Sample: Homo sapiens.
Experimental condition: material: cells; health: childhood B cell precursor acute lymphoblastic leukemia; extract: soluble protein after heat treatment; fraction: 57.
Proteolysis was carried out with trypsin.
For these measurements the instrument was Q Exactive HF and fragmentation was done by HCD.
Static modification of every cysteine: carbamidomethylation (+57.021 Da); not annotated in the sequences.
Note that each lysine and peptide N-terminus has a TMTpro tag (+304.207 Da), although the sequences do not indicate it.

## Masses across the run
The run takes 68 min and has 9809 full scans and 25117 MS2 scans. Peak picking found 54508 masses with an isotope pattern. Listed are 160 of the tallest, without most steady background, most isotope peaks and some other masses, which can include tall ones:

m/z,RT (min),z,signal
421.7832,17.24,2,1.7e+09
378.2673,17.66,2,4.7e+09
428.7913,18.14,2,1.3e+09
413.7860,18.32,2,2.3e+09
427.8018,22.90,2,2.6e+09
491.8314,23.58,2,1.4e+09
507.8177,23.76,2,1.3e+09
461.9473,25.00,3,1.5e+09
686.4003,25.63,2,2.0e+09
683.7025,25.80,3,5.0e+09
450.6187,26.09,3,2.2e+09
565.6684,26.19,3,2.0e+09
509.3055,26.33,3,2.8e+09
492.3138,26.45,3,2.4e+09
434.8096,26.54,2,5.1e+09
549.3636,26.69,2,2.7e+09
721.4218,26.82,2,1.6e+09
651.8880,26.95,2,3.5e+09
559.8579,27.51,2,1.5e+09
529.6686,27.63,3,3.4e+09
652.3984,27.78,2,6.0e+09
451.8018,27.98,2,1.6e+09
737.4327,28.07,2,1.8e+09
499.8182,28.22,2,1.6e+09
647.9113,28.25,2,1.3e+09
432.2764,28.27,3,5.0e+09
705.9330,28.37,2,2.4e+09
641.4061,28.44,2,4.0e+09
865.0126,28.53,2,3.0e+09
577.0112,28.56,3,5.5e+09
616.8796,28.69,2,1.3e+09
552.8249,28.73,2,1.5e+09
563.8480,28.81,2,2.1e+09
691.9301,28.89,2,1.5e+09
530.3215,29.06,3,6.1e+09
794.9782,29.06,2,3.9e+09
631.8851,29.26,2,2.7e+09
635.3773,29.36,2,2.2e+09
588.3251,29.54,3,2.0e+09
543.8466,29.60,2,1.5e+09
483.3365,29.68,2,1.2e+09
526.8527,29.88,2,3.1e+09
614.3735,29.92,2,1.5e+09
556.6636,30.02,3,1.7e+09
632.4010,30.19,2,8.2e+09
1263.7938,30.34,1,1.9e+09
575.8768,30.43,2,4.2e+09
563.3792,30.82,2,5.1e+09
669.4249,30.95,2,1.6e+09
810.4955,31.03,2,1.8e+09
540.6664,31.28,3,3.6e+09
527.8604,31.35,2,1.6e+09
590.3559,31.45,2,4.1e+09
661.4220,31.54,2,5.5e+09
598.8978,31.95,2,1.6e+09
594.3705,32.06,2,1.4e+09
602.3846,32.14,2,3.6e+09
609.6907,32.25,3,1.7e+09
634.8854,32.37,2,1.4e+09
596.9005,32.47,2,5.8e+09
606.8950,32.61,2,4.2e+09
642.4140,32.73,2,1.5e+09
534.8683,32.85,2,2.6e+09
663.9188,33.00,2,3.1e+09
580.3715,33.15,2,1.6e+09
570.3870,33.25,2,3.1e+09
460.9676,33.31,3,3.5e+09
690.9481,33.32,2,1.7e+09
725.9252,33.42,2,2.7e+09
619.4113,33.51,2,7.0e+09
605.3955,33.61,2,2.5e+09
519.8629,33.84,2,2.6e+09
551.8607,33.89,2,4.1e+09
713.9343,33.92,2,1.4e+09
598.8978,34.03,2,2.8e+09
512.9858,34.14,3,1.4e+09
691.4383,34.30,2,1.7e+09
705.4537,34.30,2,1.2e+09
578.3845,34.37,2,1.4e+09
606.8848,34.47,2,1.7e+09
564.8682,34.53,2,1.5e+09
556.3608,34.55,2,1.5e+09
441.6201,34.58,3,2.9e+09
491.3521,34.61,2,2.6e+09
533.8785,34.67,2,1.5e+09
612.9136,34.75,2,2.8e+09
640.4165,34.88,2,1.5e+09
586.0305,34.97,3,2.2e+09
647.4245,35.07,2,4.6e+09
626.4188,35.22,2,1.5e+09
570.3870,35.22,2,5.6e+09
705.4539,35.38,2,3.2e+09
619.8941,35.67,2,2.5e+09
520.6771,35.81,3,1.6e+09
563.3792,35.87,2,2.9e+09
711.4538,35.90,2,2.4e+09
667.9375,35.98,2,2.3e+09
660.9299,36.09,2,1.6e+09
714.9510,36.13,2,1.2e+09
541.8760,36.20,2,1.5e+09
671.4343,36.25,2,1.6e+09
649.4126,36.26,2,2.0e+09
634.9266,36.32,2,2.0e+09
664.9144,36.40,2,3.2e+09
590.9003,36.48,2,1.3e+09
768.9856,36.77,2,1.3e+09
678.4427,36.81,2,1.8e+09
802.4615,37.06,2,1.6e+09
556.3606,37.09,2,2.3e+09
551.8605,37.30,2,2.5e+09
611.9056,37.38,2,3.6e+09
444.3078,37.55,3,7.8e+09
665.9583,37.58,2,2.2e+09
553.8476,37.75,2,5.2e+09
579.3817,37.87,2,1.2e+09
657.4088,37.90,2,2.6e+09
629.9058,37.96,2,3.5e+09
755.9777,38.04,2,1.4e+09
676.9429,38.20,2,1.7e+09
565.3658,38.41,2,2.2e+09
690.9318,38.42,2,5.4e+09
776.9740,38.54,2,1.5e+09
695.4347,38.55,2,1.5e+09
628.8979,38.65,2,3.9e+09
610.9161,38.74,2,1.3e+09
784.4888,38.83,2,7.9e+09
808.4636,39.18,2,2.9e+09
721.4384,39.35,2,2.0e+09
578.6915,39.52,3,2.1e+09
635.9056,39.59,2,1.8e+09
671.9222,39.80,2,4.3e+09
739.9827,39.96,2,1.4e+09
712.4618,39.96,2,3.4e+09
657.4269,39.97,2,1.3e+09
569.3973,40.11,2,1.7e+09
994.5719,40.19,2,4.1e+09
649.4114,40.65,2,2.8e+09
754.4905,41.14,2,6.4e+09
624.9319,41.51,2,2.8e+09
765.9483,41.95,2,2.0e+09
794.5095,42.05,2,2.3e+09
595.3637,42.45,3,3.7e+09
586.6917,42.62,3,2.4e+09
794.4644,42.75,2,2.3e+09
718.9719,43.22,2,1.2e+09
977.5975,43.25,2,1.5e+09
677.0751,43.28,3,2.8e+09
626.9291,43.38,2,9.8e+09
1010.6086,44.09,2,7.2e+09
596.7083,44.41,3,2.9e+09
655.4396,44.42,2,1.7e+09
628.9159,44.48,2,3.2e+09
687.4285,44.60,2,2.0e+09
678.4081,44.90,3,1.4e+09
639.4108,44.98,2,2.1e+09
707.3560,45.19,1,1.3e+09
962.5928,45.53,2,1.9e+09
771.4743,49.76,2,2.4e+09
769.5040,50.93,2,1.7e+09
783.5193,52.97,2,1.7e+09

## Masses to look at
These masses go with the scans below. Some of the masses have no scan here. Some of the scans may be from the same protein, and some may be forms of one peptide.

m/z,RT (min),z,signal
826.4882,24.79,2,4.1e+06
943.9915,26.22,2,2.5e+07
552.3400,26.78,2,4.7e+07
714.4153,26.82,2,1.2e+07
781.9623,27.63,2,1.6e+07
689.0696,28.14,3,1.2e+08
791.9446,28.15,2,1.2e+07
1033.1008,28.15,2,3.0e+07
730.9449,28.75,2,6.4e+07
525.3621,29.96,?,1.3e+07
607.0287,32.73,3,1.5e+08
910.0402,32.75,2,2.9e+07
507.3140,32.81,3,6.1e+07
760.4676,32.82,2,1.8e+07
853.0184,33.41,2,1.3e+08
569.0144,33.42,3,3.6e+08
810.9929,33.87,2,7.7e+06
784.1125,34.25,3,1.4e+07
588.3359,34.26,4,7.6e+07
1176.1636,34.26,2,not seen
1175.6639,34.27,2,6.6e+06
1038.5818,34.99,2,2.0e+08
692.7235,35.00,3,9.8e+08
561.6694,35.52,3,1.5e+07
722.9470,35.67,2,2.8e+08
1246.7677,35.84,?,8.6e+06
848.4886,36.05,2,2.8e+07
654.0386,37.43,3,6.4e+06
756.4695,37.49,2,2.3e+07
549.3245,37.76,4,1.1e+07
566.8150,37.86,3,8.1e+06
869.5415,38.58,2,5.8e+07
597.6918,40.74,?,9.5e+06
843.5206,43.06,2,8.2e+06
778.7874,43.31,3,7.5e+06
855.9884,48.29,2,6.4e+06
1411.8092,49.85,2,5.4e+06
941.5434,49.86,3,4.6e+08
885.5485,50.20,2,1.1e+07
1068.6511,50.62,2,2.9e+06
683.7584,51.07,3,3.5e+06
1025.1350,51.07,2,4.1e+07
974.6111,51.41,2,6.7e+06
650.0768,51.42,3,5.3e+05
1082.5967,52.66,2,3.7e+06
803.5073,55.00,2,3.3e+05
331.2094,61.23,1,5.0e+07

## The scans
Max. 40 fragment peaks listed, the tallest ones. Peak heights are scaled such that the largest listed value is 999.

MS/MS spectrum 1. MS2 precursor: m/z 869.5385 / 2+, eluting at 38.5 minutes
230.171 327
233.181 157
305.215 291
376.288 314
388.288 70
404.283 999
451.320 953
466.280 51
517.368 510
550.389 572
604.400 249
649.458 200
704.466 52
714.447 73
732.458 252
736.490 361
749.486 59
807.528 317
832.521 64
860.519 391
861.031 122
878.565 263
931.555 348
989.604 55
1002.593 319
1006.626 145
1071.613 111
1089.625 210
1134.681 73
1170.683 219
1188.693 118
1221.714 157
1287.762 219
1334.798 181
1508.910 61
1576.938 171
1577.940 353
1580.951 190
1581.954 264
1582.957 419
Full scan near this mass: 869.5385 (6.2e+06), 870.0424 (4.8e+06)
Assignments: b1 = 404.28, y1 = 451.32, y2 = 550.39, b2 = 517.37, b5 = 860.52, y4 = 736.49, b6 = 931.56, b7 = 1002.59, y5 = 807.53, a1 = 376.29, whole tag = 305.22, y6 = 878.57, b4 = 732.46, b3 = 604.40, b9-H2O = 1170.68, b10 = 1287.76, b8 = 1089.63, y3 = 649.46, y10 = 1334.80, y9 = 1221.71, y7 = 1006.63, p-NH3 2+ = 861.03, b9 = 1188.69, b8-H2O = 1071.61, b4-H2O = 714.45, y8 = 1134.68, a5 = 832.52, y7-NH3 = 989.60, a4 = 704.47
Call: VLSQQAASVVK [0.99]
Protein: Adenylosuccinate lyase (ADSL, P30566)

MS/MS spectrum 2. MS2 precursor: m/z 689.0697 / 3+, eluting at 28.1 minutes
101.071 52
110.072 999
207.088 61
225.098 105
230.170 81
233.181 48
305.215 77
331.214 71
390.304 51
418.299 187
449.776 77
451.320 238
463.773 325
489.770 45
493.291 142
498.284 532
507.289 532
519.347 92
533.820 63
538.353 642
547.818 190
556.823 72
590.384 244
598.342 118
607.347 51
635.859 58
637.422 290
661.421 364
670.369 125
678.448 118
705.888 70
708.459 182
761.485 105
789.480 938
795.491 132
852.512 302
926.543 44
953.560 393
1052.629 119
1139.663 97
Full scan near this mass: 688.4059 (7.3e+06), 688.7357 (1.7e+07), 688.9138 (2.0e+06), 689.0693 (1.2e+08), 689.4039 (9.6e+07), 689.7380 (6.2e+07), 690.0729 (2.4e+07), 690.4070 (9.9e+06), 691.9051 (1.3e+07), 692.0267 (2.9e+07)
Assignments: imm(H) = 110.07, b5 = 789.48, y2 = 538.35, b7-H2O 2+ = 498.28, b7 2+ = 507.29, y7 = 953.56, b4 = 661.42, b6 2+ = 463.77, y6 = 852.51, y3 = 637.42, b3 = 590.38, y1 = 451.32, b8-H2O 2+ = 547.82, b1 = 418.30, y4 = 708.46, y5 = 795.49, b11-H2O 2+ = 670.37, y8 = 1052.63, b9-H2O 2+ = 598.34, a5 = 761.49, HS internal = 225.10, y9 = 1139.66, b2 = 519.35, whole tag = 305.22, b8 2+ = 556.82, b12-H2O 2+ = 705.89, HS-H2O internal = 207.09, b10 2+ = 635.86, imm(Q) = 101.07, a1 = 390.30, b9 2+ = 607.35, b6 = 926.54
Call: ITAAQHSVTGSAVSK [0.99]
Protein: Phosphatidylinositol-binding clathrin assembly protein (PICALM, Q13492)

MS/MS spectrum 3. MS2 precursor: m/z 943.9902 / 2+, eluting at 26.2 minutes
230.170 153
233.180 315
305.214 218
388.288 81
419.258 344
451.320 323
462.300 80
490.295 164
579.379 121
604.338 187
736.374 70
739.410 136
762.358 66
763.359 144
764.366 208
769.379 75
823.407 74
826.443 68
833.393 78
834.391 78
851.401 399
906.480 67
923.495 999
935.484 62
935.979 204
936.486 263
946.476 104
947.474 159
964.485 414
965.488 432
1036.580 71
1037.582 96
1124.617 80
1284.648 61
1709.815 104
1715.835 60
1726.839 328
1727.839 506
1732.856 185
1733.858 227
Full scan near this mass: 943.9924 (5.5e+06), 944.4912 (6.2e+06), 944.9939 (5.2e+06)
Assignments: y5 = 923.50, b6 13C = 965.49, b6 = 964.49, b5 = 851.40, b1 = 419.26, y1 = 451.32, a6 = 936.49, whole tag = 305.21, b4 = 764.37, b3 = 604.34, b2 = 490.30, y3 = 739.41, y2 = 579.38, b6-H2O = 946.48, a2 = 462.30, b5-H2O 13C = 834.39, b5-H2O = 833.39, a5 = 823.41, y6 = 1036.58, a4 = 736.37, y4 = 826.44, p-NH3 2+ = 935.48
Call: NANCSLPSCQK [0.99]
Protein: Histone acetyltransferase p300 (EP300, Q09472) (or a close relative)

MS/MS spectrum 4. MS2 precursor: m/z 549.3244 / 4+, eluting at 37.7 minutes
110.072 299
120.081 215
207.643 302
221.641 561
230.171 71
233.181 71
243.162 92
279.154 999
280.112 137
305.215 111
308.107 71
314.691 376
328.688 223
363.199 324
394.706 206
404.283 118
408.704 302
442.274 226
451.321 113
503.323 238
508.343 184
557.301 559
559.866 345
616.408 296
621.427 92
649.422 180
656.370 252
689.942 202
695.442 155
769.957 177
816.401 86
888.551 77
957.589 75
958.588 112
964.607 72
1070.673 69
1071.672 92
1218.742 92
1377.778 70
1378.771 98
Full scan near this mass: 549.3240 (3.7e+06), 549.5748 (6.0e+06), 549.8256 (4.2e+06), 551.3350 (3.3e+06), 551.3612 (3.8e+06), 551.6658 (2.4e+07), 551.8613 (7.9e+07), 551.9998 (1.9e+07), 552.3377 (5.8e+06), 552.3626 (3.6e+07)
Assignments: b2 2+ = 279.15, b1 2+ = 221.64, b2 = 557.30, y7 2+ = 559.87, b4 2+ = 408.70, imm(H) = 110.07, y8 2+ = 616.41, b3 = 656.37, y6 2+ = 503.32, b1 = 442.27, b3 2+ = 328.69, imm(F) = 120.08, y9 2+ = 689.94, y3 = 649.42, y10 2+ = 769.96, CF-CO internal = 280.11, y1 = 451.32, whole tag = 305.22, b4 = 816.40, CF internal = 308.11
Call: HDVCFLITVRPTK [0.99]
Protein: RNA helicase aquarius (AQR, O60306)

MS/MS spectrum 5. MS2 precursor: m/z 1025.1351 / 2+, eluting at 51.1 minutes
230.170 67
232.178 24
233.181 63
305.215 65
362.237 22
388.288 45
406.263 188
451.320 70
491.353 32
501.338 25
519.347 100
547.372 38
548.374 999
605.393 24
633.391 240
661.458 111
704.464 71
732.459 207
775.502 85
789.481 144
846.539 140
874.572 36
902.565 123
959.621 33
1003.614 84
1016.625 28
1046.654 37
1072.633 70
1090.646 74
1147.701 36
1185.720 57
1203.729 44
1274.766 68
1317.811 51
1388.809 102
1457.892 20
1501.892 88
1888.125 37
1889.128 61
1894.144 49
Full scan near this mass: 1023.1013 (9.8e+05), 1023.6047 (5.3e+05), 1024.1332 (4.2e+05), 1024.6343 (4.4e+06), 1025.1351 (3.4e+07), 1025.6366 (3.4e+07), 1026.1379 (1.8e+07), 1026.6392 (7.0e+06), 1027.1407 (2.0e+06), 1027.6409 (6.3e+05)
Assignments: y2 = 548.37, b3 = 633.39, b4 = 732.46, b1 = 406.26, b5 = 789.48, y5 = 846.54, b6 = 902.57, y3 = 661.46, b11 = 1388.81, b2 = 519.35, b12 = 1501.89, y4 = 775.50, b7 = 1003.61, b8 = 1090.65, a4 = 704.46, b8-H2O = 1072.63, y1 = 451.32, b10 = 1274.77, whole tag = 305.22, b9-H2O = 1185.72, y10 = 1317.81, b9 = 1203.73, y7 = 1046.65, y8 = 1147.70, a6 = 874.57, y6 = 959.62, a2 = 491.35, p-NH3 2+ = 1016.63, b2-H2O = 501.34, a3 = 605.39
Call: TINVGLTSIANLPK [0.99]
Protein: Acidic leucine-rich nuclear phosphoprotein 32 family member A (ANP32A, P39687)

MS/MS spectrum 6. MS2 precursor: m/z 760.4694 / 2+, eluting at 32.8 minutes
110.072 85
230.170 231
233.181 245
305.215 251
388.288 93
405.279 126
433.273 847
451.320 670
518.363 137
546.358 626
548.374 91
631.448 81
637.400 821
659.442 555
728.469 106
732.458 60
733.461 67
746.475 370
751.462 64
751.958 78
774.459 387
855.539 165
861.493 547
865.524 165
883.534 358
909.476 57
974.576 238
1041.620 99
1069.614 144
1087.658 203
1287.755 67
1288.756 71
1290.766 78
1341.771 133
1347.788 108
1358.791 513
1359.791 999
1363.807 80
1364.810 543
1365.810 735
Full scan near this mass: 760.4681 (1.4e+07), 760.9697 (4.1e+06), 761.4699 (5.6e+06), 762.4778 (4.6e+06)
Assignments: b1 = 433.27, y2 = 637.40, y1 = 451.32, b2 = 546.36, b3 = 659.44, y4 = 861.49, y3 = 774.46, b4 = 746.48, b5 = 883.53, whole tag = 305.22, y5 = 974.58, y6 = 1087.66, a5 = 855.54, b5-H2O = 865.52, b6 = 1069.61, a2 = 518.36, a1 = 405.28, b4-H2O = 728.47, a6 = 1041.62, imm(H) = 110.07, a3 = 631.45, p-NH3 2+ = 751.96, p-H2O 2+ = 751.46
Call: QIISHWK [0.95]
Protein: Histone acetyltransferase p300 (EP300, Q09472) (or a close relative)

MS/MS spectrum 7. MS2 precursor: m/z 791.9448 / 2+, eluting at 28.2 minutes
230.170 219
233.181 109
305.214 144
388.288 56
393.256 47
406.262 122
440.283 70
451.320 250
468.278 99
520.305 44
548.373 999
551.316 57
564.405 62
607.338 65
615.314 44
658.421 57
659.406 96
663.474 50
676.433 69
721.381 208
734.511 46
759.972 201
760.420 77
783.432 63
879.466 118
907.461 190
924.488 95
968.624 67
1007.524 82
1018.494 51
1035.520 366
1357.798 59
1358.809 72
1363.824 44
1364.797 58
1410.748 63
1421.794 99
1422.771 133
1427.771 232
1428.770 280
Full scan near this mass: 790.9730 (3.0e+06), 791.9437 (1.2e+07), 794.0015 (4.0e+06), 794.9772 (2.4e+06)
Assignments: y2 = 548.37, b7 = 1035.52, y1 = 451.32, b5 = 721.38, b6 = 907.46, whole tag = 305.21, b1 = 406.26, a6 = 879.47, y3-NH3 = 659.41, a7 = 1007.52, y3 = 676.43, b4 = 607.34, p-NH3 2+ = 783.43, y3-H2O = 658.42, b7-NH3 = 1018.49, b3 = 520.31
Call: TGGSNWQPK [0.99]
Protein: Phosphatidylinositol-binding clathrin assembly protein (PICALM, Q13492)

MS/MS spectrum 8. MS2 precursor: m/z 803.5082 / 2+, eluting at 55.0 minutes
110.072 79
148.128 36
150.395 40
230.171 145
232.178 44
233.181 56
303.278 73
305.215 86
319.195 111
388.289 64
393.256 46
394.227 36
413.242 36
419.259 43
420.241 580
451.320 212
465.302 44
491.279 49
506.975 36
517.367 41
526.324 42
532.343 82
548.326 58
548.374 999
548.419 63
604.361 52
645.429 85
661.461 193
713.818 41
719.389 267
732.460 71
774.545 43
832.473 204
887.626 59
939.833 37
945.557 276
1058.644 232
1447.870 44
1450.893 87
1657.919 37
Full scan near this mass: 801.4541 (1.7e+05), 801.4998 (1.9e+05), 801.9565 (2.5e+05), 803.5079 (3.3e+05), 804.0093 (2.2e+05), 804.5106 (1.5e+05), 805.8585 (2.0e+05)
Assignments: y2 = 548.37, b1 = 420.24, b6 = 945.56, b4 = 719.39, b7 = 1058.64, y1 = 451.32, b5 = 832.47, y3 = 661.46, whole tag = 305.22, y5 = 887.63, b3 = 604.36, b2 = 491.28, y4 = 774.55, ALDL internal = 413.24
Call: N[Deamidated]ALDLLLPK [0.99]
Protein: Adenylosuccinate lyase (ADSL, P30566)

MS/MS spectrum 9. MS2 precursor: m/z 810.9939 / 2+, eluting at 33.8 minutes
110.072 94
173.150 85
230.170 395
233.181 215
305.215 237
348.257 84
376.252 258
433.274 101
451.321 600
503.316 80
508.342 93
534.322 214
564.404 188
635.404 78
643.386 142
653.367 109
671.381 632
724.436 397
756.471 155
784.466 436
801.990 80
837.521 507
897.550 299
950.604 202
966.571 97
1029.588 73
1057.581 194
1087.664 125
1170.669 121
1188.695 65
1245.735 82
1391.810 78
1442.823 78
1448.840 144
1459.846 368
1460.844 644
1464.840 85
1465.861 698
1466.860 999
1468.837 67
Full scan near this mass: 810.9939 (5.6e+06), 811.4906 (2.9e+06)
Assignments: b4 = 671.38, y1 = 451.32, y4 = 837.52, b5 = 784.47, y3 = 724.44, b6 = 897.55, b1 = 376.25, whole tag = 305.22, b3 = 534.32, y5 = 950.60, b7 = 1057.58, y2 = 564.40, a5 = 756.47, a4 = 643.39, y6 = 1087.66, b8 = 1170.67, b4-H2O = 653.37, b2 = 433.27, imm(H) = 110.07, a1 = 348.26, y8 = 1245.74, p-H2O 2+ = 801.99, a7 = 1029.59
Call: AGTHILCIK [0.99]
Protein: Pyruvate carboxylase, mitochondrial (PC, P11498)

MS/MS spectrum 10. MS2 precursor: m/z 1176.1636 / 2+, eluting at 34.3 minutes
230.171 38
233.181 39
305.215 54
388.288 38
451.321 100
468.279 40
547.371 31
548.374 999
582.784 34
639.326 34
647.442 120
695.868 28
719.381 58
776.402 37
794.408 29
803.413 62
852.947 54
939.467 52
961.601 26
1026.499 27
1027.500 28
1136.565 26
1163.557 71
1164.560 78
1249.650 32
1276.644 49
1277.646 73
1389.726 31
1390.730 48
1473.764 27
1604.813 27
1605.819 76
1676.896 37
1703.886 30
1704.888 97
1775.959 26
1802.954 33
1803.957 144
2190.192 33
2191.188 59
Assignments: y2 = 548.37, b14 13C = 1803.96, y3 = 647.44, y1 = 451.32, b13 13C = 1704.89, b8 13C = 1164.56, b12 13C = 1605.82, b9 13C = 1277.65, b8 = 1163.56, b4 = 719.38, whole tag = 305.22, b6 = 939.47, b9 = 1276.64, b10 13C = 1390.73, b1 = 468.28, b5 = 776.40, b14 = 1802.95, b10 = 1389.73, b13 = 1703.89, b7 13C = 1027.50, b7 = 1026.50, b12 = 1604.81, y6 = 961.60
Call: YGGHGYSHILTNVVPK picked at isotope +1 [0.99]
Protein: N-acetyltaurine hydrolase (PTER, Q96BW5)

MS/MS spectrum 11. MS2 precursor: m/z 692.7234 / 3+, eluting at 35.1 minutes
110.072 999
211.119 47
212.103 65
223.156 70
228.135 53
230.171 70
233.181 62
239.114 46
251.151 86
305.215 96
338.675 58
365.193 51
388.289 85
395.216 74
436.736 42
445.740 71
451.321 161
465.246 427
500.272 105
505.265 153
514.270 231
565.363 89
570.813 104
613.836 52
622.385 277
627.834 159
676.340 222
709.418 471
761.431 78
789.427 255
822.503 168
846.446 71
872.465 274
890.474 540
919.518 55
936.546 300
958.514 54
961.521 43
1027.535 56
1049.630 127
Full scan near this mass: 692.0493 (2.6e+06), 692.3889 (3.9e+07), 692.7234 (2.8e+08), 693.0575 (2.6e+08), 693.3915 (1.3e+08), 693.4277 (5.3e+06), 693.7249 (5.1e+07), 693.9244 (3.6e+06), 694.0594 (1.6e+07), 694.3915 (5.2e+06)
Assignments: imm(H) = 110.07, b5 = 890.47, y4 = 709.42, b1 = 465.25, y6 = 936.55, y3 = 622.39, b5-H2O = 872.47, b4 = 789.43, b6 2+ = 514.27, b3 = 676.34, y5 = 822.50, y1 = 451.32, b8 2+ = 627.83, b6-H2O 2+ = 505.27, y7 = 1049.63, b7 2+ = 570.81, whole tag = 305.22, y2 = 565.36, HL internal = 251.15, a4 = 761.43, HL-CO internal = 223.16, PN internal = 212.10, b6 = 1027.54, y6-NH3 = 919.52, NL internal = 228.14, HLN internal = 365.19, TH-CO internal = 211.12, TH internal = 239.11
Call: CPNLTHLNLSGNK [0.99]
Protein: Acidic leucine-rich nuclear phosphoprotein 32 family member A (ANP32A, P39687)

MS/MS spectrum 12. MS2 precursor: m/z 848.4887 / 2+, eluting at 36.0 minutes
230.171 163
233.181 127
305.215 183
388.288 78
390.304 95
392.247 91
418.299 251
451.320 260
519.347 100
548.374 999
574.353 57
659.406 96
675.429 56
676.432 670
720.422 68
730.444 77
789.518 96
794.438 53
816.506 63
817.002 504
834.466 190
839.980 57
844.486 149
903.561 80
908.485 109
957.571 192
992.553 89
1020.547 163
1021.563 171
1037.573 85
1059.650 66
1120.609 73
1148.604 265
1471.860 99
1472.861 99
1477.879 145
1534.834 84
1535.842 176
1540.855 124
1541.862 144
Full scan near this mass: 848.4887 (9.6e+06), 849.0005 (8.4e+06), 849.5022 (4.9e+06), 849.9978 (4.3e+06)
Compared with scan 7, the neutral mass is about 113.09 Da heavier. The peaks in common include that scan's y1, y2 and y3. Moved by the same mass: that scan's b1 to 519.35 (b2 here), b4 to 720.42 (b5 here), b5 to 834.47 (b6 here), b6 to 1020.55 (b7 here), b7 to 1148.60 (b8 here).
Assignments: y2 = 548.37, y3 = 676.43, b8 = 1148.60, y1 = 451.32, b1 = 418.30, b6 = 834.47, whole tag = 305.22, b7 = 1020.55, b2 = 519.35, y3-NH3 = 659.41, a1 = 390.30, a7 = 992.55, y7 = 1120.61, b5 = 720.42, p-NH3 2+ = 839.98
Call: LTGGSNWQPK [0.99]
Protein: Phosphatidylinositol-binding clathrin assembly protein (PICALM, Q13492)

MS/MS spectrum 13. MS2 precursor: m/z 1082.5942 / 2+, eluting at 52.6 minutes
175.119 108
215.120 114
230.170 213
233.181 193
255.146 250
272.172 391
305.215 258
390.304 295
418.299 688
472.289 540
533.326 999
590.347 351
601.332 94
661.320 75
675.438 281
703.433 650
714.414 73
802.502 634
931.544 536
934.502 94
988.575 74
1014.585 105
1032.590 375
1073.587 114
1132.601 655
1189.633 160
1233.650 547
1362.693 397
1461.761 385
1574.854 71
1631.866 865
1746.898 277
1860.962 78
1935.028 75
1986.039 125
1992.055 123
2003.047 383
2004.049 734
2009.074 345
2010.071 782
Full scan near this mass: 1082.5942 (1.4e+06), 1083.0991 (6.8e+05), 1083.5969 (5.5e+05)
Assignments: b2 = 533.33, y15 = 1631.87, b1 = 418.30, y10 = 1132.60, b4 = 703.43, b5 = 802.50, y11 = 1233.65, y4 = 472.29, b6 = 931.54, y12 = 1362.69, y2 = 272.17, y13 = 1461.76, b7 = 1032.59, b3 = 590.35, a1 = 390.30, a4 = 675.44, y16 = 1746.90, whole tag = 305.22, y2-NH3 = 255.15, p-H2O 2+ = 1073.59, y1 = 175.12, b7-H2O = 1014.59, y5 = 601.33, y8 = 934.50, PTGYIE internal = 661.32, y6 = 714.41, y14 = 1574.85
Call: LDGLVETPTGYIESLPR [0.99]
Protein: Nucleosome assembly protein 1-like 1 (NAP1L1, P55209)

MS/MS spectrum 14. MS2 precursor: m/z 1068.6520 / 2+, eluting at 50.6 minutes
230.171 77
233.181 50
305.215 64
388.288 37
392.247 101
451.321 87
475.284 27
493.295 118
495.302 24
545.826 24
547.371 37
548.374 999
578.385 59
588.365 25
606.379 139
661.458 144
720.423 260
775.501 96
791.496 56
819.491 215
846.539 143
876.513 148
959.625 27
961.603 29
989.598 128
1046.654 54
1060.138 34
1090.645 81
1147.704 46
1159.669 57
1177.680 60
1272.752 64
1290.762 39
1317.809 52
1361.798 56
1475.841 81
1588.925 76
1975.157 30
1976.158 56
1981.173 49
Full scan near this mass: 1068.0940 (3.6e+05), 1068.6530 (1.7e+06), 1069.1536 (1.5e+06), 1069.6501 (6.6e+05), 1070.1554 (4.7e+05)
Against scan 5, this peptide measures about 87.03 Da heavier. Shared peaks include that scan's y2, y3, y4, y5, y6, y7, y8 and y10. Shifted by that mass: that scan's b1 to 493.30 (b2 here), b2 to 606.38 (b3 here), b3 to 720.42 (b4 here), b4 to 819.49 (b5 here), b5 to 876.51 (b6 here).
Assignments: y2 = 548.37, b4 = 720.42, b5 = 819.49, b6 = 876.51, y3 = 661.46, y5 = 846.54, b3 = 606.38, b7 = 989.60, b2 = 493.30, b1 = 392.25, y4 = 775.50, y1 = 451.32, b12 = 1475.84, b8 = 1090.65, b13 = 1588.93, whole tag = 305.22, b10-H2O = 1272.75, b9 = 1177.68, a3 = 578.39, b9-H2O = 1159.67, b11 = 1361.80, a5 = 791.50, y7 = 1046.65, y10 = 1317.81, y8 = 1147.70, b10 = 1290.76, p-NH3 2+ = 1060.14, a7 = 961.60, b2-H2O = 475.28, y6 = 959.63, b3-H2O = 588.37
Call: STINVGLTSIANLPK [0.99]
Protein: Acidic leucine-rich nuclear phosphoprotein 32 family member A (ANP32A, P39687)

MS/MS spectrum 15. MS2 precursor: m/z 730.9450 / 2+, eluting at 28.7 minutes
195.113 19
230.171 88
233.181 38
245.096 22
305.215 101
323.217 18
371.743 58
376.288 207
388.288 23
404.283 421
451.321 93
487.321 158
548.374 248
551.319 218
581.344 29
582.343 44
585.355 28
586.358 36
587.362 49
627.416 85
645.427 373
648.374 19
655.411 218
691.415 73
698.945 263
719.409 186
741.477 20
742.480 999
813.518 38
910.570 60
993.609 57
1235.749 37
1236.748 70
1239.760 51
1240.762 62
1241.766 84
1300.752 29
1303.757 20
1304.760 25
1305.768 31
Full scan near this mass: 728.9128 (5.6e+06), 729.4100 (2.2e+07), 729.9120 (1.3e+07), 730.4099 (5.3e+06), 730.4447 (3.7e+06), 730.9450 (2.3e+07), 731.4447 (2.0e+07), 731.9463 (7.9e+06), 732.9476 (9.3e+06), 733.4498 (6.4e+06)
Assignments: y4 = 742.48, b1 = 404.28, y3 = 645.43, p-CH4SO 2+ = 698.95, y2 = 548.37, b2 = 551.32, b4-CH4SO = 655.41, a1 = 376.29, b4 = 719.41, b2-CH4SO = 487.32, whole tag = 305.22, y1 = 451.32, y3-H2O = 627.42, a4 = 691.42, y6 = 910.57, y4 2+ = 371.74, y7-CH4SO = 993.61, y5 = 813.52, M[Oxidation]P internal = 245.10, b3 = 648.37, PP internal = 195.11
Call: VM[Oxidation]PAPPPK [0.99]
Protein: Eukaryotic translation initiation factor 4B (EIF4B, P23588)

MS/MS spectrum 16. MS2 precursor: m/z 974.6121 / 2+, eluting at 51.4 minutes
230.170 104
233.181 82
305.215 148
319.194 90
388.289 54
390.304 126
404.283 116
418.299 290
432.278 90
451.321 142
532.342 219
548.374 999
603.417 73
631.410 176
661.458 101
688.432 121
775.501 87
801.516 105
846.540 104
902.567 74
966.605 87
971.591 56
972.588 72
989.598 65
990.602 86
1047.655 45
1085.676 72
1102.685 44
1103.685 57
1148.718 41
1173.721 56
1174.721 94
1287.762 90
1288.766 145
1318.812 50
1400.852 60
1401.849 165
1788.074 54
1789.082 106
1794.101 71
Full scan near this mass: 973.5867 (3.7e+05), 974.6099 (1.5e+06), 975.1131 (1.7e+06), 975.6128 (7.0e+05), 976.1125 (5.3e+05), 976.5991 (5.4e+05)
Relative to scan 5, the neutral mass is about 101.05 Da lighter. Shared peaks include that scan's y1, y2, y3, y4 and y5. Shifted by that mass: scan 5's b2 to 418.30 (b1 here), b3 to 532.34 (b2 here), b4 to 631.41 (b3 here), b5 to 688.43 (b4 here), b6 to 801.52 (b5 here).
Assignments: y2 = 548.37, b1 = 418.30, b2 = 532.34, b3 = 631.41, whole tag = 305.22, y1 = 451.32, a1 = 390.30, b4 = 688.43, b5 = 801.52, y5 = 846.54, y3 = 661.46, b10 = 1287.76, y4 = 775.50, b6 = 902.57, a3 = 603.42, b7 = 989.60, b11 = 1400.85, b8 13C = 1103.69, b7-H2O = 971.59, b9 = 1173.72, b8 = 1102.69
Call: INVGLTSIANLPK [0.99]
Protein: Acidic leucine-rich nuclear phosphoprotein 32 family member A (ANP32A, P39687)

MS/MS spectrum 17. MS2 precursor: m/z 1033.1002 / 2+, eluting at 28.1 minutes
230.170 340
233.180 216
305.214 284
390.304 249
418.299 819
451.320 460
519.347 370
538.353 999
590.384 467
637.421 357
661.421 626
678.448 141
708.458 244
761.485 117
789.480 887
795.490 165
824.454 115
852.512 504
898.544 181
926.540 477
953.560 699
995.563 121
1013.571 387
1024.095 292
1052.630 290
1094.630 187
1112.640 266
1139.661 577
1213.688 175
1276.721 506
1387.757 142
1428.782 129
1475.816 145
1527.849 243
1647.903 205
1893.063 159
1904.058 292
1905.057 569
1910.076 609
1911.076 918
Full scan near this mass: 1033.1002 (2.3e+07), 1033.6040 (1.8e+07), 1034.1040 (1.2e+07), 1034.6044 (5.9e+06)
The same neutral mass as scan 2, in a different charge state and at about the same time. Recurring here: that scan's y2, y3, y4, y5, y6, y7, y8 and y9.
Assignments: y2 = 538.35, b5 = 789.48, b1 = 418.30, y7 = 953.56, b4 = 661.42, y9 = 1139.66, y10 = 1276.72, y6 = 852.51, b6 = 926.54, b3 = 590.38, y1 = 451.32, b7 = 1013.57, b2 = 519.35, y3 = 637.42, p-H2O 2+ = 1024.10, y8 = 1052.63, whole tag = 305.21, b8 = 1112.64, a1 = 390.30, y4 = 708.46, b13 = 1527.85, y14 = 1647.90, b8-H2O = 1094.63, a6 = 898.54, b9 = 1213.69, y5 = 795.49, y12 = 1475.82, y11-NH3 = 1387.76, b12 = 1428.78, b7-H2O = 995.56, a5 = 761.49, y14 2+ = 824.45
Call: ITAAQHSVTGSAVSK [0.99]
Protein: Phosphatidylinositol-binding clathrin assembly protein (PICALM, Q13492)

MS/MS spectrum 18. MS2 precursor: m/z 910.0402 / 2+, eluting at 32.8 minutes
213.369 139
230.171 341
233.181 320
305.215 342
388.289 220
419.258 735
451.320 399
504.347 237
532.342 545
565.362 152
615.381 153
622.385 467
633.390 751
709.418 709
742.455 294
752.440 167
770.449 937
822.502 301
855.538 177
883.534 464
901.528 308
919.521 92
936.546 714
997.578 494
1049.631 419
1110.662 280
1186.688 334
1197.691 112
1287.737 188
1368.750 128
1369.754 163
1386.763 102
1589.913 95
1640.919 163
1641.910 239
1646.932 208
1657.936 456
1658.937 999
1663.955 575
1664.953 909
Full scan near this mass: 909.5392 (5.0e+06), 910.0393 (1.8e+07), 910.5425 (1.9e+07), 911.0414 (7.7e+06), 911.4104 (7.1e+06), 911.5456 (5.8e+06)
Compared with scan 11, this peptide measures about 257.08 Da lighter. Shared peaks include scan 11's y1, y2, y3, y4, y5, y6 and y7. Shifted by that mass: that scan's b3 to 419.26 (b1 here), b4 to 532.34 (b2 here), b5 to 633.39 (b3 here), b6 to 770.45 (b4 here).
Assignments: b4 = 770.45, b3 = 633.39, b1 = 419.26, y6 = 936.55, y4 = 709.42, b2 = 532.34, b6 = 997.58, y3 = 622.39, b5 = 883.53, y7 = 1049.63, y1 = 451.32, whole tag = 305.22, y8 = 1186.69, p-NH3 2+ = 901.53, y5 = 822.50, a4 = 742.46, b7 = 1110.66, a2 = 504.35, y9 = 1287.74, a5 = 855.54, b4-H2O = 752.44, b10 13C = 1369.75, b3-H2O = 615.38, y2 = 565.36, b10 = 1368.75, b8 = 1197.69, y6-NH3 = 919.52
Call: NLTHLNLSGNK [0.99]
Protein: Acidic leucine-rich nuclear phosphoprotein 32 family member A (ANP32A, P39687) (or a close relative)

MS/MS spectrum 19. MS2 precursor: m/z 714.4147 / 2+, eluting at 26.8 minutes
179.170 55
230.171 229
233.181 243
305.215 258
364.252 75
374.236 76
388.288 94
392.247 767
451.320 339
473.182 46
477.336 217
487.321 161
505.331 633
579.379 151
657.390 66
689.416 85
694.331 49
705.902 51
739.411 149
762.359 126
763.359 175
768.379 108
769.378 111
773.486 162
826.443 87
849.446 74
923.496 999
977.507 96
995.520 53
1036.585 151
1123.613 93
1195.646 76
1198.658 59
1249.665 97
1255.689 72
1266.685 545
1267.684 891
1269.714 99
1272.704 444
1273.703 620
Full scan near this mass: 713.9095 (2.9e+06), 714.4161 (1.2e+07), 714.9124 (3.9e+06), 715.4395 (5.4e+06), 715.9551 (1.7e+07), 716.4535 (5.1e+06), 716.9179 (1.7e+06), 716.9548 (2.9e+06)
Against scan 3, this peptide measures about 459.15 Da lighter. Recurring here: scan 3's y1, y2, y3, y4, y5 and y6. Shifted by that mass: scan 3's b5 to 392.25 (b1 here), b6 to 505.33 (b2 here).
Assignments: y5 = 923.50, b1 = 392.25, b2 = 505.33, y1 = 451.32, whole tag = 305.22, a2 = 477.34, b2-H2O = 487.32, y6 = 1036.59, y2 = 579.38, y3 = 739.41, b6 = 977.51, y4 = 826.44, b4 = 689.42, a1 = 364.25, b5 = 849.45, p-NH3 2+ = 705.90, PSCQ internal = 473.18
Call: SLPSCQK [0.99]
Protein: Histone acetyltransferase p300 (EP300, Q09472) (or a close relative)

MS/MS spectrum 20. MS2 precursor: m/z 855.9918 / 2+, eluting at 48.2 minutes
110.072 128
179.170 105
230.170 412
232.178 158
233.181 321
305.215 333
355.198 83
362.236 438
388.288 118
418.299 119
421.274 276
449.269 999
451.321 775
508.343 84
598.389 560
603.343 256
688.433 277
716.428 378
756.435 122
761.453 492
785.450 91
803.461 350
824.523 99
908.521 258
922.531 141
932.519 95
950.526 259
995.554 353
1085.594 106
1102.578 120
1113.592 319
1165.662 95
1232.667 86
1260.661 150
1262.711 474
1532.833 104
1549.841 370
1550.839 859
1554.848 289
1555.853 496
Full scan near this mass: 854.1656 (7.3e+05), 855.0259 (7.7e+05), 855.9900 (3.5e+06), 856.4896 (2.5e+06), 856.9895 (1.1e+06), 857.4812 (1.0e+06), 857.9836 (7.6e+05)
Assignments: b2 = 449.27, y1 = 451.32, y2 = 598.39, y3 = 761.45, y8 = 1262.71, b1 = 362.24, b5 = 716.43, y5 = 995.55, b6 = 803.46, whole tag = 305.22, b8 = 1113.59, a5 = 688.43, a2 = 421.27, b7 = 950.53, y4 = 908.52, b4 = 603.34, b9 = 1260.66, a7 = 922.53, a8 = 1085.59, y7 = 1165.66, b7-H2O = 932.52, b6-H2O = 785.45, a9 = 1232.67, SPGL internal = 355.20
Call: GSPGLSFYFK [0.99]
Protein: Beta-mannosidase (MANBA, O00462)

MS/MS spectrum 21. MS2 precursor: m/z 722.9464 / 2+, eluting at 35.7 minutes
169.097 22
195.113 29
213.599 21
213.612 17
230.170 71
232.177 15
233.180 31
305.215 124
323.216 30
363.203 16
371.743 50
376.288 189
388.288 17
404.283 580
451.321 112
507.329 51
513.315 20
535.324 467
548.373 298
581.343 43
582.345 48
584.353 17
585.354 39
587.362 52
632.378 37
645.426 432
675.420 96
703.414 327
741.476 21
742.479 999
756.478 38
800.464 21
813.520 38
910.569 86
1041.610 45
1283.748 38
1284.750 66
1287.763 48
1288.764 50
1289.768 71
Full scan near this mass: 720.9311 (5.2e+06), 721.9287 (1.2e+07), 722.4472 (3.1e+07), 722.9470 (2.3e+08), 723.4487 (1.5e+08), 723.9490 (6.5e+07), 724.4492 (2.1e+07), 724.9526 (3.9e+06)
Against scan 15, the neutral mass is about 16.00 Da lighter. Shared peaks include that scan's b1, y1, y2, y3, y4, y4 2+, y5 and y6. Shifted by that mass: that scan's b2 to 535.32, b3 to 632.38, b4 to 703.41.
Assignments: y4 = 742.48, b1 = 404.28, b2 = 535.32, y3 = 645.43, b4 = 703.41, y2 = 548.37, a1 = 376.29, whole tag = 305.22, y1 = 451.32, a4 = 675.42, y6 = 910.57, a2 = 507.33, y4 2+ = 371.74, y7 = 1041.61, y5 = 813.52, b3 = 632.38, PP internal = 195.11, PA internal = 169.10, b5 = 800.46, PAPP internal = 363.20
Call: VMPAPPPK [0.99]
Protein: Eukaryotic translation initiation factor 4B (EIF4B, P23588)

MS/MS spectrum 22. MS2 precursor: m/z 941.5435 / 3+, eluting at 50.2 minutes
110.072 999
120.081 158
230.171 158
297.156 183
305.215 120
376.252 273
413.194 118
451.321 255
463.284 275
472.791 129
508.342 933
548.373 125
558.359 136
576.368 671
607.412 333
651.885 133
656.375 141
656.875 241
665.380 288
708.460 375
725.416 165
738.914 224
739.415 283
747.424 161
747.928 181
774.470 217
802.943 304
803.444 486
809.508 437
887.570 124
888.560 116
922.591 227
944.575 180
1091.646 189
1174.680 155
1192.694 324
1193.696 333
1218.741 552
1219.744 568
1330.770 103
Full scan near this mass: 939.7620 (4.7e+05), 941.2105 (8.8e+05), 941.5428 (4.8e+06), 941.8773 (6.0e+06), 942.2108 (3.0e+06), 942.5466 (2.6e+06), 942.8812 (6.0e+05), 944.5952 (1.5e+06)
Assignments: imm(H) = 110.07, y2 = 508.34, b3 = 576.37, y9 13C = 1219.74, y9 = 1218.74, b12 2+ 13C = 803.44, y5 = 809.51, y4 = 708.46, y3 = 607.41, b9 13C = 1193.70, b9 = 1192.69, b12 2+ = 802.94, b10 2+ = 665.38, b11 2+ 13C = 739.42, b2 = 463.28, b1 = 376.25, y1 = 451.32, y6 = 922.59, b11 2+ = 738.91, b5 = 774.47, b8 = 1091.65, QPA internal = 297.16, b7 = 944.58, imm(F) = 120.08, b9-H2O = 1174.68, b10-H2O 2+ = 656.38, b3-H2O = 558.36, a3 = 548.37, whole tag = 305.22, HFQ internal = 413.19
Call: ASLPTLGFTHFQPAQLTTVGK [0.99]
Protein: Adenylosuccinate lyase (ADSL, P30566)

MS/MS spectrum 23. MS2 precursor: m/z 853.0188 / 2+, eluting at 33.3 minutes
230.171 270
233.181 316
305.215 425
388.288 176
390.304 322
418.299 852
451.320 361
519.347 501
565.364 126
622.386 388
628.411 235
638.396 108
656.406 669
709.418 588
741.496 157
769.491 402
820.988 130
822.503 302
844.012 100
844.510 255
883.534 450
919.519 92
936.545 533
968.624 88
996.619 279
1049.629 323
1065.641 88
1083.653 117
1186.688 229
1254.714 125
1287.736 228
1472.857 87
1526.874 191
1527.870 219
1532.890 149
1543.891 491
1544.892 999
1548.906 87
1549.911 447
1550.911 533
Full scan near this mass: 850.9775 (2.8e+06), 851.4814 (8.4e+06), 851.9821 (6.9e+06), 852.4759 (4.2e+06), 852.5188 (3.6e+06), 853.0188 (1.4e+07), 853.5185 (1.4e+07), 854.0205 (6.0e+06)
Compared with scan 18, the neutral mass is about 114.04 Da lighter. The peaks in common include that scan's y2, y3, y4, y5, y6, y7, y8 and y9. Moved by the same mass: that scan's b2 to 418.30 (b1 here), b3 to 519.35 (b2 here), b4 to 656.41 (b3 here), b5 to 769.49 (b4 here), b6 to 883.53 (b5 here).
Assignments: b1 = 418.30, b3 = 656.41, y4 = 709.42, y6 = 936.55, b2 = 519.35, b5 = 883.53, whole tag = 305.22, b4 = 769.49, y3 = 622.39, y1 = 451.32, y7 = 1049.63, a1 = 390.30, y5 = 822.50, b6 = 996.62, p-NH3 2+ = 844.51, a3 = 628.41, y8 = 1186.69, y9 = 1287.74, a4 = 741.50, y2 = 565.36, b9 = 1254.71, b7 = 1083.65, b3-H2O = 638.40, p-H2O 2+ = 844.01, y6-NH3 = 919.52, a6 = 968.62, b7-H2O = 1065.64
Call: LTHLNLSGNK [0.99]
Protein: Acidic leucine-rich nuclear phosphoprotein 32 family member A (ANP32A, P39687) (or a close relative)

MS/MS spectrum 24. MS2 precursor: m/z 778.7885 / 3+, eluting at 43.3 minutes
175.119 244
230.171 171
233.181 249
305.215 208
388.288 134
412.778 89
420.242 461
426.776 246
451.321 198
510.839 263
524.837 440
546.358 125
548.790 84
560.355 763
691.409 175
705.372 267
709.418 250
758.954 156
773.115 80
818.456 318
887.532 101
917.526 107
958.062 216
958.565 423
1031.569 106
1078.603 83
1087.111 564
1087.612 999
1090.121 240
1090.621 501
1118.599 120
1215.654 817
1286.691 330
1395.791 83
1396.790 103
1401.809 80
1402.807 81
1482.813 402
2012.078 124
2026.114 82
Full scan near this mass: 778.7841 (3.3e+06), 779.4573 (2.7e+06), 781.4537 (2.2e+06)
Assignments: y11 = 1215.65, b5 2+ = 560.36, b1 = 420.24, b4 2+ = 524.84, y15 2+ 13C = 958.57, y14 = 1482.81, y12 = 1286.69, y7 = 818.46, y6 = 705.37, b8 2+ = 709.42, b2 2+ = 426.78, y1 = 175.12, y15 2+ = 958.06, whole tag = 305.22, b9 2+ = 758.95, y10 = 1118.60, y8 = 917.53, y9 = 1031.57, p-NH3 3+ = 773.12
Call: DKPVAPSNVLSMAQLR [0.99]
Protein: DNA-directed RNA polymerase III subunit RPC5 (POLR3E, Q9NVU0)

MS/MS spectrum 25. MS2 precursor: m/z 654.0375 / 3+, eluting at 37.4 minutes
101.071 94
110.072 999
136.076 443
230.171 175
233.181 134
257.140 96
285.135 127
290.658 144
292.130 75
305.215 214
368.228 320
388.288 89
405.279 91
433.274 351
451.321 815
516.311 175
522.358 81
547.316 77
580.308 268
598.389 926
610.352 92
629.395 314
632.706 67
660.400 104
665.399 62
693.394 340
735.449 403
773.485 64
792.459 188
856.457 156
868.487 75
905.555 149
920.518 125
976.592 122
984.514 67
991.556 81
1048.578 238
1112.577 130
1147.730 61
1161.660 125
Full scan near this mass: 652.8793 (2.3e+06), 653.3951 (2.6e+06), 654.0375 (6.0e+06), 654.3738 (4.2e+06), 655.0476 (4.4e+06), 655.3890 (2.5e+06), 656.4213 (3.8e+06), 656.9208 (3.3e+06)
Assignments: imm(H) = 110.07, y2 = 598.39, y1 = 451.32, imm(Y) = 136.08, y3 = 735.45, b1 = 433.27, b3 = 693.39, y3 2+ = 368.23, b3-CH4SO = 629.40, b2 = 580.31, b7-CH4SO = 1048.58, whole tag = 305.22, b4-CH4SO = 792.46, b2-CH4SO = 516.31, b4 = 856.46, y5 = 905.56, b7 = 1112.58, HF internal = 285.14, b8-CH4SO = 1161.66, b5-CH4SO = 920.52, y6 = 976.59, HF-CO internal = 257.14, imm(Q) = 101.07, a1 = 405.28, b6-CH4SO = 991.56, YQ internal = 292.13, b5 = 984.51, p-CH4SO 3+ = 632.71, a3 = 665.40
Call: QM[Oxidation]LYQAGLHFK [0.99]
Protein: Beta-mannosidase (MANBA, O00462)

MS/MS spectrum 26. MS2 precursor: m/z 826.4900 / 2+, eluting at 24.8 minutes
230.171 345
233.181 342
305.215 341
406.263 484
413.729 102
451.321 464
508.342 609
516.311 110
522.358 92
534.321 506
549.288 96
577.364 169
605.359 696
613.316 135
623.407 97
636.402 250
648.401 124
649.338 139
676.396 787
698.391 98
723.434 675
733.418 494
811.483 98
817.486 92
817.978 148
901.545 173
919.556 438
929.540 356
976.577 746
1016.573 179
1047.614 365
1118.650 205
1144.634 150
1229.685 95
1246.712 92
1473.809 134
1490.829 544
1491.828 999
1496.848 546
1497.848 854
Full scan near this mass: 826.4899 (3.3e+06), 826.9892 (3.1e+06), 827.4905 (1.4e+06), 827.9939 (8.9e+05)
Assignments: b4 = 676.40, y7 = 976.58, b3 = 605.36, y4 = 723.43, y2 = 508.34, b2 = 534.32, b5 = 733.42, b1 = 406.26, y1 = 451.32, y6 = 919.56, y8 = 1047.61, b7 = 929.54, whole tag = 305.22, y3 = 636.40, y9 = 1118.65, b8 = 1016.57, y6-H2O = 901.55, a3 = 577.36, b9 = 1144.63, p-NH3 2+ = 817.98, a4 = 648.40, b2-H2O = 516.31, y10-NH3 = 1229.69, y10 = 1246.71, p-H2O 2+ = 817.49
Call: TQAAGPVSQGK [0.99]
Protein: Histone acetyltransferase p300 (EP300, Q09472)

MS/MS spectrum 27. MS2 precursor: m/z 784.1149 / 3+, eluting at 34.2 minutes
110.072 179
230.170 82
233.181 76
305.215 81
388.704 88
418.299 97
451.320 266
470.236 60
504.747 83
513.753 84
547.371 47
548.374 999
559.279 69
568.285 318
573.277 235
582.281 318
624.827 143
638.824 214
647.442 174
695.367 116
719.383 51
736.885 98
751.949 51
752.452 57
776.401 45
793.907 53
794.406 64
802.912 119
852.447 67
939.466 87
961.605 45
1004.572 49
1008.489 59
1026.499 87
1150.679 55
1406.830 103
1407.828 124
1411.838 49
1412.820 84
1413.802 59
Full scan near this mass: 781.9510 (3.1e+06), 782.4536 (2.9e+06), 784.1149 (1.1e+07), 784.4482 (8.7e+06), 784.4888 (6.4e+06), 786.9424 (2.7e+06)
Assignments: y2 = 548.37, b8 2+ = 582.28, y1 = 451.32, b8-H2O 2+ = 573.28, b9 2+ = 638.82, imm(H) = 110.07, y3 = 647.44, b12 2+ = 802.91, b10 2+ = 695.37, b11-H2O 2+ = 736.89, b5 2+ = 388.70, b6 = 939.47, b7 = 1026.50, b7 2+ = 513.75, b7-H2O 2+ = 504.75, whole tag = 305.22, b13 2+ = 852.45, b12-NH3 2+ = 794.41, b6 2+ = 470.24, b7-H2O = 1008.49, b12-H2O 2+ = 793.91, b4 = 719.38, y6 = 961.61, b5 = 776.40
Call: YGGHGYSHILTNVVPK [0.99]
Protein: N-acetyltaurine hydrolase (PTER, Q96BW5)

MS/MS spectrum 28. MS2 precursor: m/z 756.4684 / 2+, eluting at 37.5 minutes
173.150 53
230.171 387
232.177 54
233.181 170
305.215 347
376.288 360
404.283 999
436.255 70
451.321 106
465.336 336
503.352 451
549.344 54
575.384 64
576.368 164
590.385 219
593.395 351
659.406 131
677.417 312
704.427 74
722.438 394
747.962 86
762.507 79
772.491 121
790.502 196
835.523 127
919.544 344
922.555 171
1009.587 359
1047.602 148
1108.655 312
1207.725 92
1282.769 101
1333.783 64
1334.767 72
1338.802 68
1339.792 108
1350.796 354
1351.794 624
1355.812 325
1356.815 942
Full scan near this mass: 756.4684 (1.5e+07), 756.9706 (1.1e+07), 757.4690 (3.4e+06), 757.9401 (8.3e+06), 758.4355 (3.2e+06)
Assignments: -
Call: none found

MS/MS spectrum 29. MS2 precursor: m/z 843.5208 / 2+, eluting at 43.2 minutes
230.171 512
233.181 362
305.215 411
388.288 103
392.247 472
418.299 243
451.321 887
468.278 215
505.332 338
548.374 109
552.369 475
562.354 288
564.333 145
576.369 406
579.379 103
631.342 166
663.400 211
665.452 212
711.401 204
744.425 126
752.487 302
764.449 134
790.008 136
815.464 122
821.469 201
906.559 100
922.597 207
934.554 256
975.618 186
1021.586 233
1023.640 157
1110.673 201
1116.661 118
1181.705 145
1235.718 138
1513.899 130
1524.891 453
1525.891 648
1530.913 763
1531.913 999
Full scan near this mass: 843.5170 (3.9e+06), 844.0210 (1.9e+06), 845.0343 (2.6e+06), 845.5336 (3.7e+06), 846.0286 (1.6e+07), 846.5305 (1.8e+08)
Assignments: y1 = 451.32, y2 = 552.37, b1 = 392.25, whole tag = 305.22, b3 = 576.37, b2 = 505.33, y4 = 752.49, b7 = 934.55, b8 = 1021.59, y3 = 665.45, b4 = 663.40, y6 = 922.60, y8 = 1110.67, b6 = 821.47, y7 = 1023.64, y9 = 1181.71, b10 = 1235.72, b5 = 764.45, b9-H2O = 1116.66, a3 = 548.37, a7 = 906.56
Call: SLASTGLSLTK [0.99]
Protein: Phosphatidylinositol-binding clathrin assembly protein (PICALM, Q13492)

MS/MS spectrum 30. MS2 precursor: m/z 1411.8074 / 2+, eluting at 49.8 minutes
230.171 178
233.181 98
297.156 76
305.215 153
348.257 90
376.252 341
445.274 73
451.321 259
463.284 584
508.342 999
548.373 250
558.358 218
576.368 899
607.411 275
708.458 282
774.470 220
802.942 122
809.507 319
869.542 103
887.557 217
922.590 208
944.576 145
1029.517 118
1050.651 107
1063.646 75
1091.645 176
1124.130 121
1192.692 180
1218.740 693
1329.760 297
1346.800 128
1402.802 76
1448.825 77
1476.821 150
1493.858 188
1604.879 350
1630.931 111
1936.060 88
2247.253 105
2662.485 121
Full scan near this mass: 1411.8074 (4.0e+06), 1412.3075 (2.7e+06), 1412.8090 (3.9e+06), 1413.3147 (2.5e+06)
Same neutral mass as scan 22, at another charge and at about the same time. Shared peaks include scan 22's b12 2+, y1, y2, y3, y4, y5, y6 and y9.
Assignments: y2 = 508.34, b3 = 576.37, y9 = 1218.74, b2 = 463.28, b12 = 1604.88, b1 = 376.25, y5 = 809.51, b10 = 1329.76, y4 = 708.46, y3 = 607.41, y1 = 451.32, a3 = 548.37, b5 = 774.47, b3-H2O = 558.36, b6 = 887.56, y6 = 922.59, y11 = 1493.86, b9 = 1192.69, b8 = 1091.65, whole tag = 305.22, b11 = 1476.82, b7 = 944.58, y10 = 1346.80, b12 2+ = 802.94, y18 2+ = 1124.13, y12 = 1630.93, y7 = 1050.65, y18 = 2247.25, b6-H2O = 869.54, a1 = 348.26, y15 = 1936.06, a11 = 1448.83, p-H2O 2+ = 1402.80, QPA internal = 297.16, a8 = 1063.65, b2-H2O = 445.27
Call: ASLPTLGFTHFQPAQLTTVGK [0.99]
Protein: Adenylosuccinate lyase (ADSL, P30566)

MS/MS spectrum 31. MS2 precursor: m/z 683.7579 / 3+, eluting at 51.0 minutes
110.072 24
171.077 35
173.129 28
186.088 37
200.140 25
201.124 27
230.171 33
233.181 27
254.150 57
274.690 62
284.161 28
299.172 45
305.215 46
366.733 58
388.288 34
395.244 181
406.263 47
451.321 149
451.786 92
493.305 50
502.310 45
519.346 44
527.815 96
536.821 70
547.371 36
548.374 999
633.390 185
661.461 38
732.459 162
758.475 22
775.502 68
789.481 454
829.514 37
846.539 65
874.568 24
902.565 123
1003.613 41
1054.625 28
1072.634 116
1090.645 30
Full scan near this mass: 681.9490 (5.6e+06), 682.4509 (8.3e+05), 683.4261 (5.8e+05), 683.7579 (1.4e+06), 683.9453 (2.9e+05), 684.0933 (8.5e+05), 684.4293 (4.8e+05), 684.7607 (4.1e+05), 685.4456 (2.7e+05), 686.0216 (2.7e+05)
Same neutral mass as scan 5, in a different charge state and at about the same time. The peaks in common include that scan's b6, b7, b8, y1, y2, y3, y4 and y5.
Assignments: y2 = 548.37, b5 = 789.48, b3 = 633.39, b4 = 732.46, y1 = 451.32, b6 = 902.57, b8-H2O = 1072.63, y4 = 775.50, y5 = 846.54, y2 2+ = 274.69, b1 = 406.26, whole tag = 305.22, IAN internal = 299.17, b2 = 519.35, b7 = 1003.61, y3 = 661.46, y5-NH3 = 829.51, AN internal = 186.09, b8 = 1090.65, SI-CO internal = 173.13, SI internal = 201.12, a6 = 874.57, y4-NH3 = 758.48
Call: TINVGLTSIANLPK [0.99]
Protein: Acidic leucine-rich nuclear phosphoprotein 32 family member A (ANP32A, P39687)

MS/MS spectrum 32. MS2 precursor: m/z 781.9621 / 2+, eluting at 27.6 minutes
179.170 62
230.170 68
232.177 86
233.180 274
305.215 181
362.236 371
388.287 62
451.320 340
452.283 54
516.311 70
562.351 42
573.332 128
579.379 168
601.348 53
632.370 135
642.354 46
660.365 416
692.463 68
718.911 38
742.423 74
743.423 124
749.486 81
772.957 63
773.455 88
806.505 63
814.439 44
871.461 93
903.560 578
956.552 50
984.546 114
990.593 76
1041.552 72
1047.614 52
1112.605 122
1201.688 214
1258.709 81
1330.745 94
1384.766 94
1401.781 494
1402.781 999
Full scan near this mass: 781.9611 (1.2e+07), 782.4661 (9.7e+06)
Assignments: y6 = 903.56, b5 = 660.37, b1 = 362.24, y1 = 451.32, y10 = 1201.69, whole tag = 305.22, y2 = 579.38, a5 = 632.37, b4 = 573.33, b10 = 1112.61, b9 = 984.55, b8 = 871.46, p-NH3 2+ = 773.46, y4 = 749.49, y7 = 990.59, b3 = 516.31, y3 = 692.46, y5 = 806.51, p-H2O 2+ = 772.96, y6 2+ = 452.28, y10 2+ = 601.35, y8 = 1047.61, a9 = 956.55, b5-H2O = 642.35, b7 = 814.44, y2-NH3 = 562.35
Call: GPGGSPGGLQK [0.99]
Protein: Protein phosphatase 1 regulatory subunit 14A (PPP1R14A, Q96A00)

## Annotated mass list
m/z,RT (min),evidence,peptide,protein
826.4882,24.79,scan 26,TQAAGPVSQGK,EP300
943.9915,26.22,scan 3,NANCSLPSCQK,EP300 (or a close relative)
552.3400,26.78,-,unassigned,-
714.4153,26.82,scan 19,SLPSCQK,EP300 (or a close relative)
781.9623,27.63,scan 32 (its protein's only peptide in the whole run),GPGGSPGGLQK,PPP1R14A (rests on one peptide)
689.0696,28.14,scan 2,ITAAQHSVTGSAVSK,PICALM
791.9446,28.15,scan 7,TGGSNWQPK,PICALM
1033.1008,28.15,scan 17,ITAAQHSVTGSAVSK,PICALM
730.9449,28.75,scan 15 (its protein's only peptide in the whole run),VM[Oxidation]PAPPPK,EIF4B (rests on one peptide)
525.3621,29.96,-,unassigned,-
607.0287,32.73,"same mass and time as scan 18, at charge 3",NLTHLNLSGNK,ANP32A (or a close relative)
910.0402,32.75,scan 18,NLTHLNLSGNK,ANP32A (or a close relative)
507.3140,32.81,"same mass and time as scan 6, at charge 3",QIISHWK,EP300 (or a close relative)
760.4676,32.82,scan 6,QIISHWK,EP300 (or a close relative)
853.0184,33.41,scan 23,LTHLNLSGNK,ANP32A (or a close relative)
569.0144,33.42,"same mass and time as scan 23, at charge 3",LTHLNLSGNK,ANP32A (or a close relative)
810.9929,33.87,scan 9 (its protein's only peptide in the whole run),AGTHILCIK,PC (rests on one peptide)
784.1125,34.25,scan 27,YGGHGYSHILTNVVPK,PTER
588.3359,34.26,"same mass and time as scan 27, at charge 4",YGGHGYSHILTNVVPK,PTER
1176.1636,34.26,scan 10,YGGHGYSHILTNVVPK picked at isotope +1,PTER
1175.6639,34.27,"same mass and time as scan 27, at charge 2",YGGHGYSHILTNVVPK,PTER
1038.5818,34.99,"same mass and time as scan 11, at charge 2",CPNLTHLNLSGNK,ANP32A
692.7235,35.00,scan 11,CPNLTHLNLSGNK,ANP32A
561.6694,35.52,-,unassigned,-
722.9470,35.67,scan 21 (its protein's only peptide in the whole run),VMPAPPPK,EIF4B (rests on one peptide)
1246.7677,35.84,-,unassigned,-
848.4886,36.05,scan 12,LTGGSNWQPK,PICALM
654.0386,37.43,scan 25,QM[Oxidation]LYQAGLHFK,MANBA
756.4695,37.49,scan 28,unassigned,-
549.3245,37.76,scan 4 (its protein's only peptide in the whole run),HDVCFLITVRPTK,AQR (rests on one peptide)
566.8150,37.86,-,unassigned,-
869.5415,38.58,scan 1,VLSQQAASVVK,ADSL
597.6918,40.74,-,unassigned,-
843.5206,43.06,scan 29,SLASTGLSLTK,PICALM
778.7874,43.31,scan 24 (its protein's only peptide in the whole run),DKPVAPSNVLSMAQLR,POLR3E (rests on one peptide)
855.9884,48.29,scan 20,GSPGLSFYFK,MANBA
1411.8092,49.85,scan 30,ASLPTLGFTHFQPAQLTTVGK,ADSL
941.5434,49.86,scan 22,ASLPTLGFTHFQPAQLTTVGK,ADSL
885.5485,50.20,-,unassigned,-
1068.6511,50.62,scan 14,STINVGLTSIANLPK,ANP32A
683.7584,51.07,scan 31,TINVGLTSIANLPK,ANP32A
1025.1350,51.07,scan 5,TINVGLTSIANLPK,ANP32A
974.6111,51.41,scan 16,INVGLTSIANLPK,ANP32A
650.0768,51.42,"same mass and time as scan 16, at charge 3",INVGLTSIANLPK,ANP32A
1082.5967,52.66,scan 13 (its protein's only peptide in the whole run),LDGLVETPTGYIESLPR,NAP1L1 (rests on one peptide)
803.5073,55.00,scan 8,N[Deamidated]ALDLLLPK,ADSL
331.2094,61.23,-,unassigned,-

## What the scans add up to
- Scans 1, 8, 22 and 30: 3 peptides of Adenylosuccinate lyase (ADSL, P30566). These scans cover residues 126-134, 150-170 and 405-415 of its 484 residues.
- Scans 2, 7, 12, 17 and 29: 4 peptides of Phosphatidylinositol-binding clathrin assembly protein (PICALM, Q13492). These scans cover residues 10-24, 308-318 and 572-581 of its 652 residues.
- Scans 3, 6, 19 and 26: 4 peptides of Histone acetyltransferase p300 (EP300, Q09472). These scans cover residues 398-404, 1750-1760 and 1890-1900 of its 2414 residues. 3 of the peptides could also come from a close relative.
- Scans 5, 11, 14, 16, 18, 23 and 31: 6 peptides of Acidic leucine-rich nuclear phosphoprotein 32 family member A (ANP32A, P39687). These scans cover residues 48-62 and 87-99 of its 249 residues. 2 of the peptides could also come from a close relative.
- Scans 20 and 25: 2 peptides of Beta-mannosidase (MANBA, O00462). These scans cover residues 335-344 and 594-604 of its 879 residues.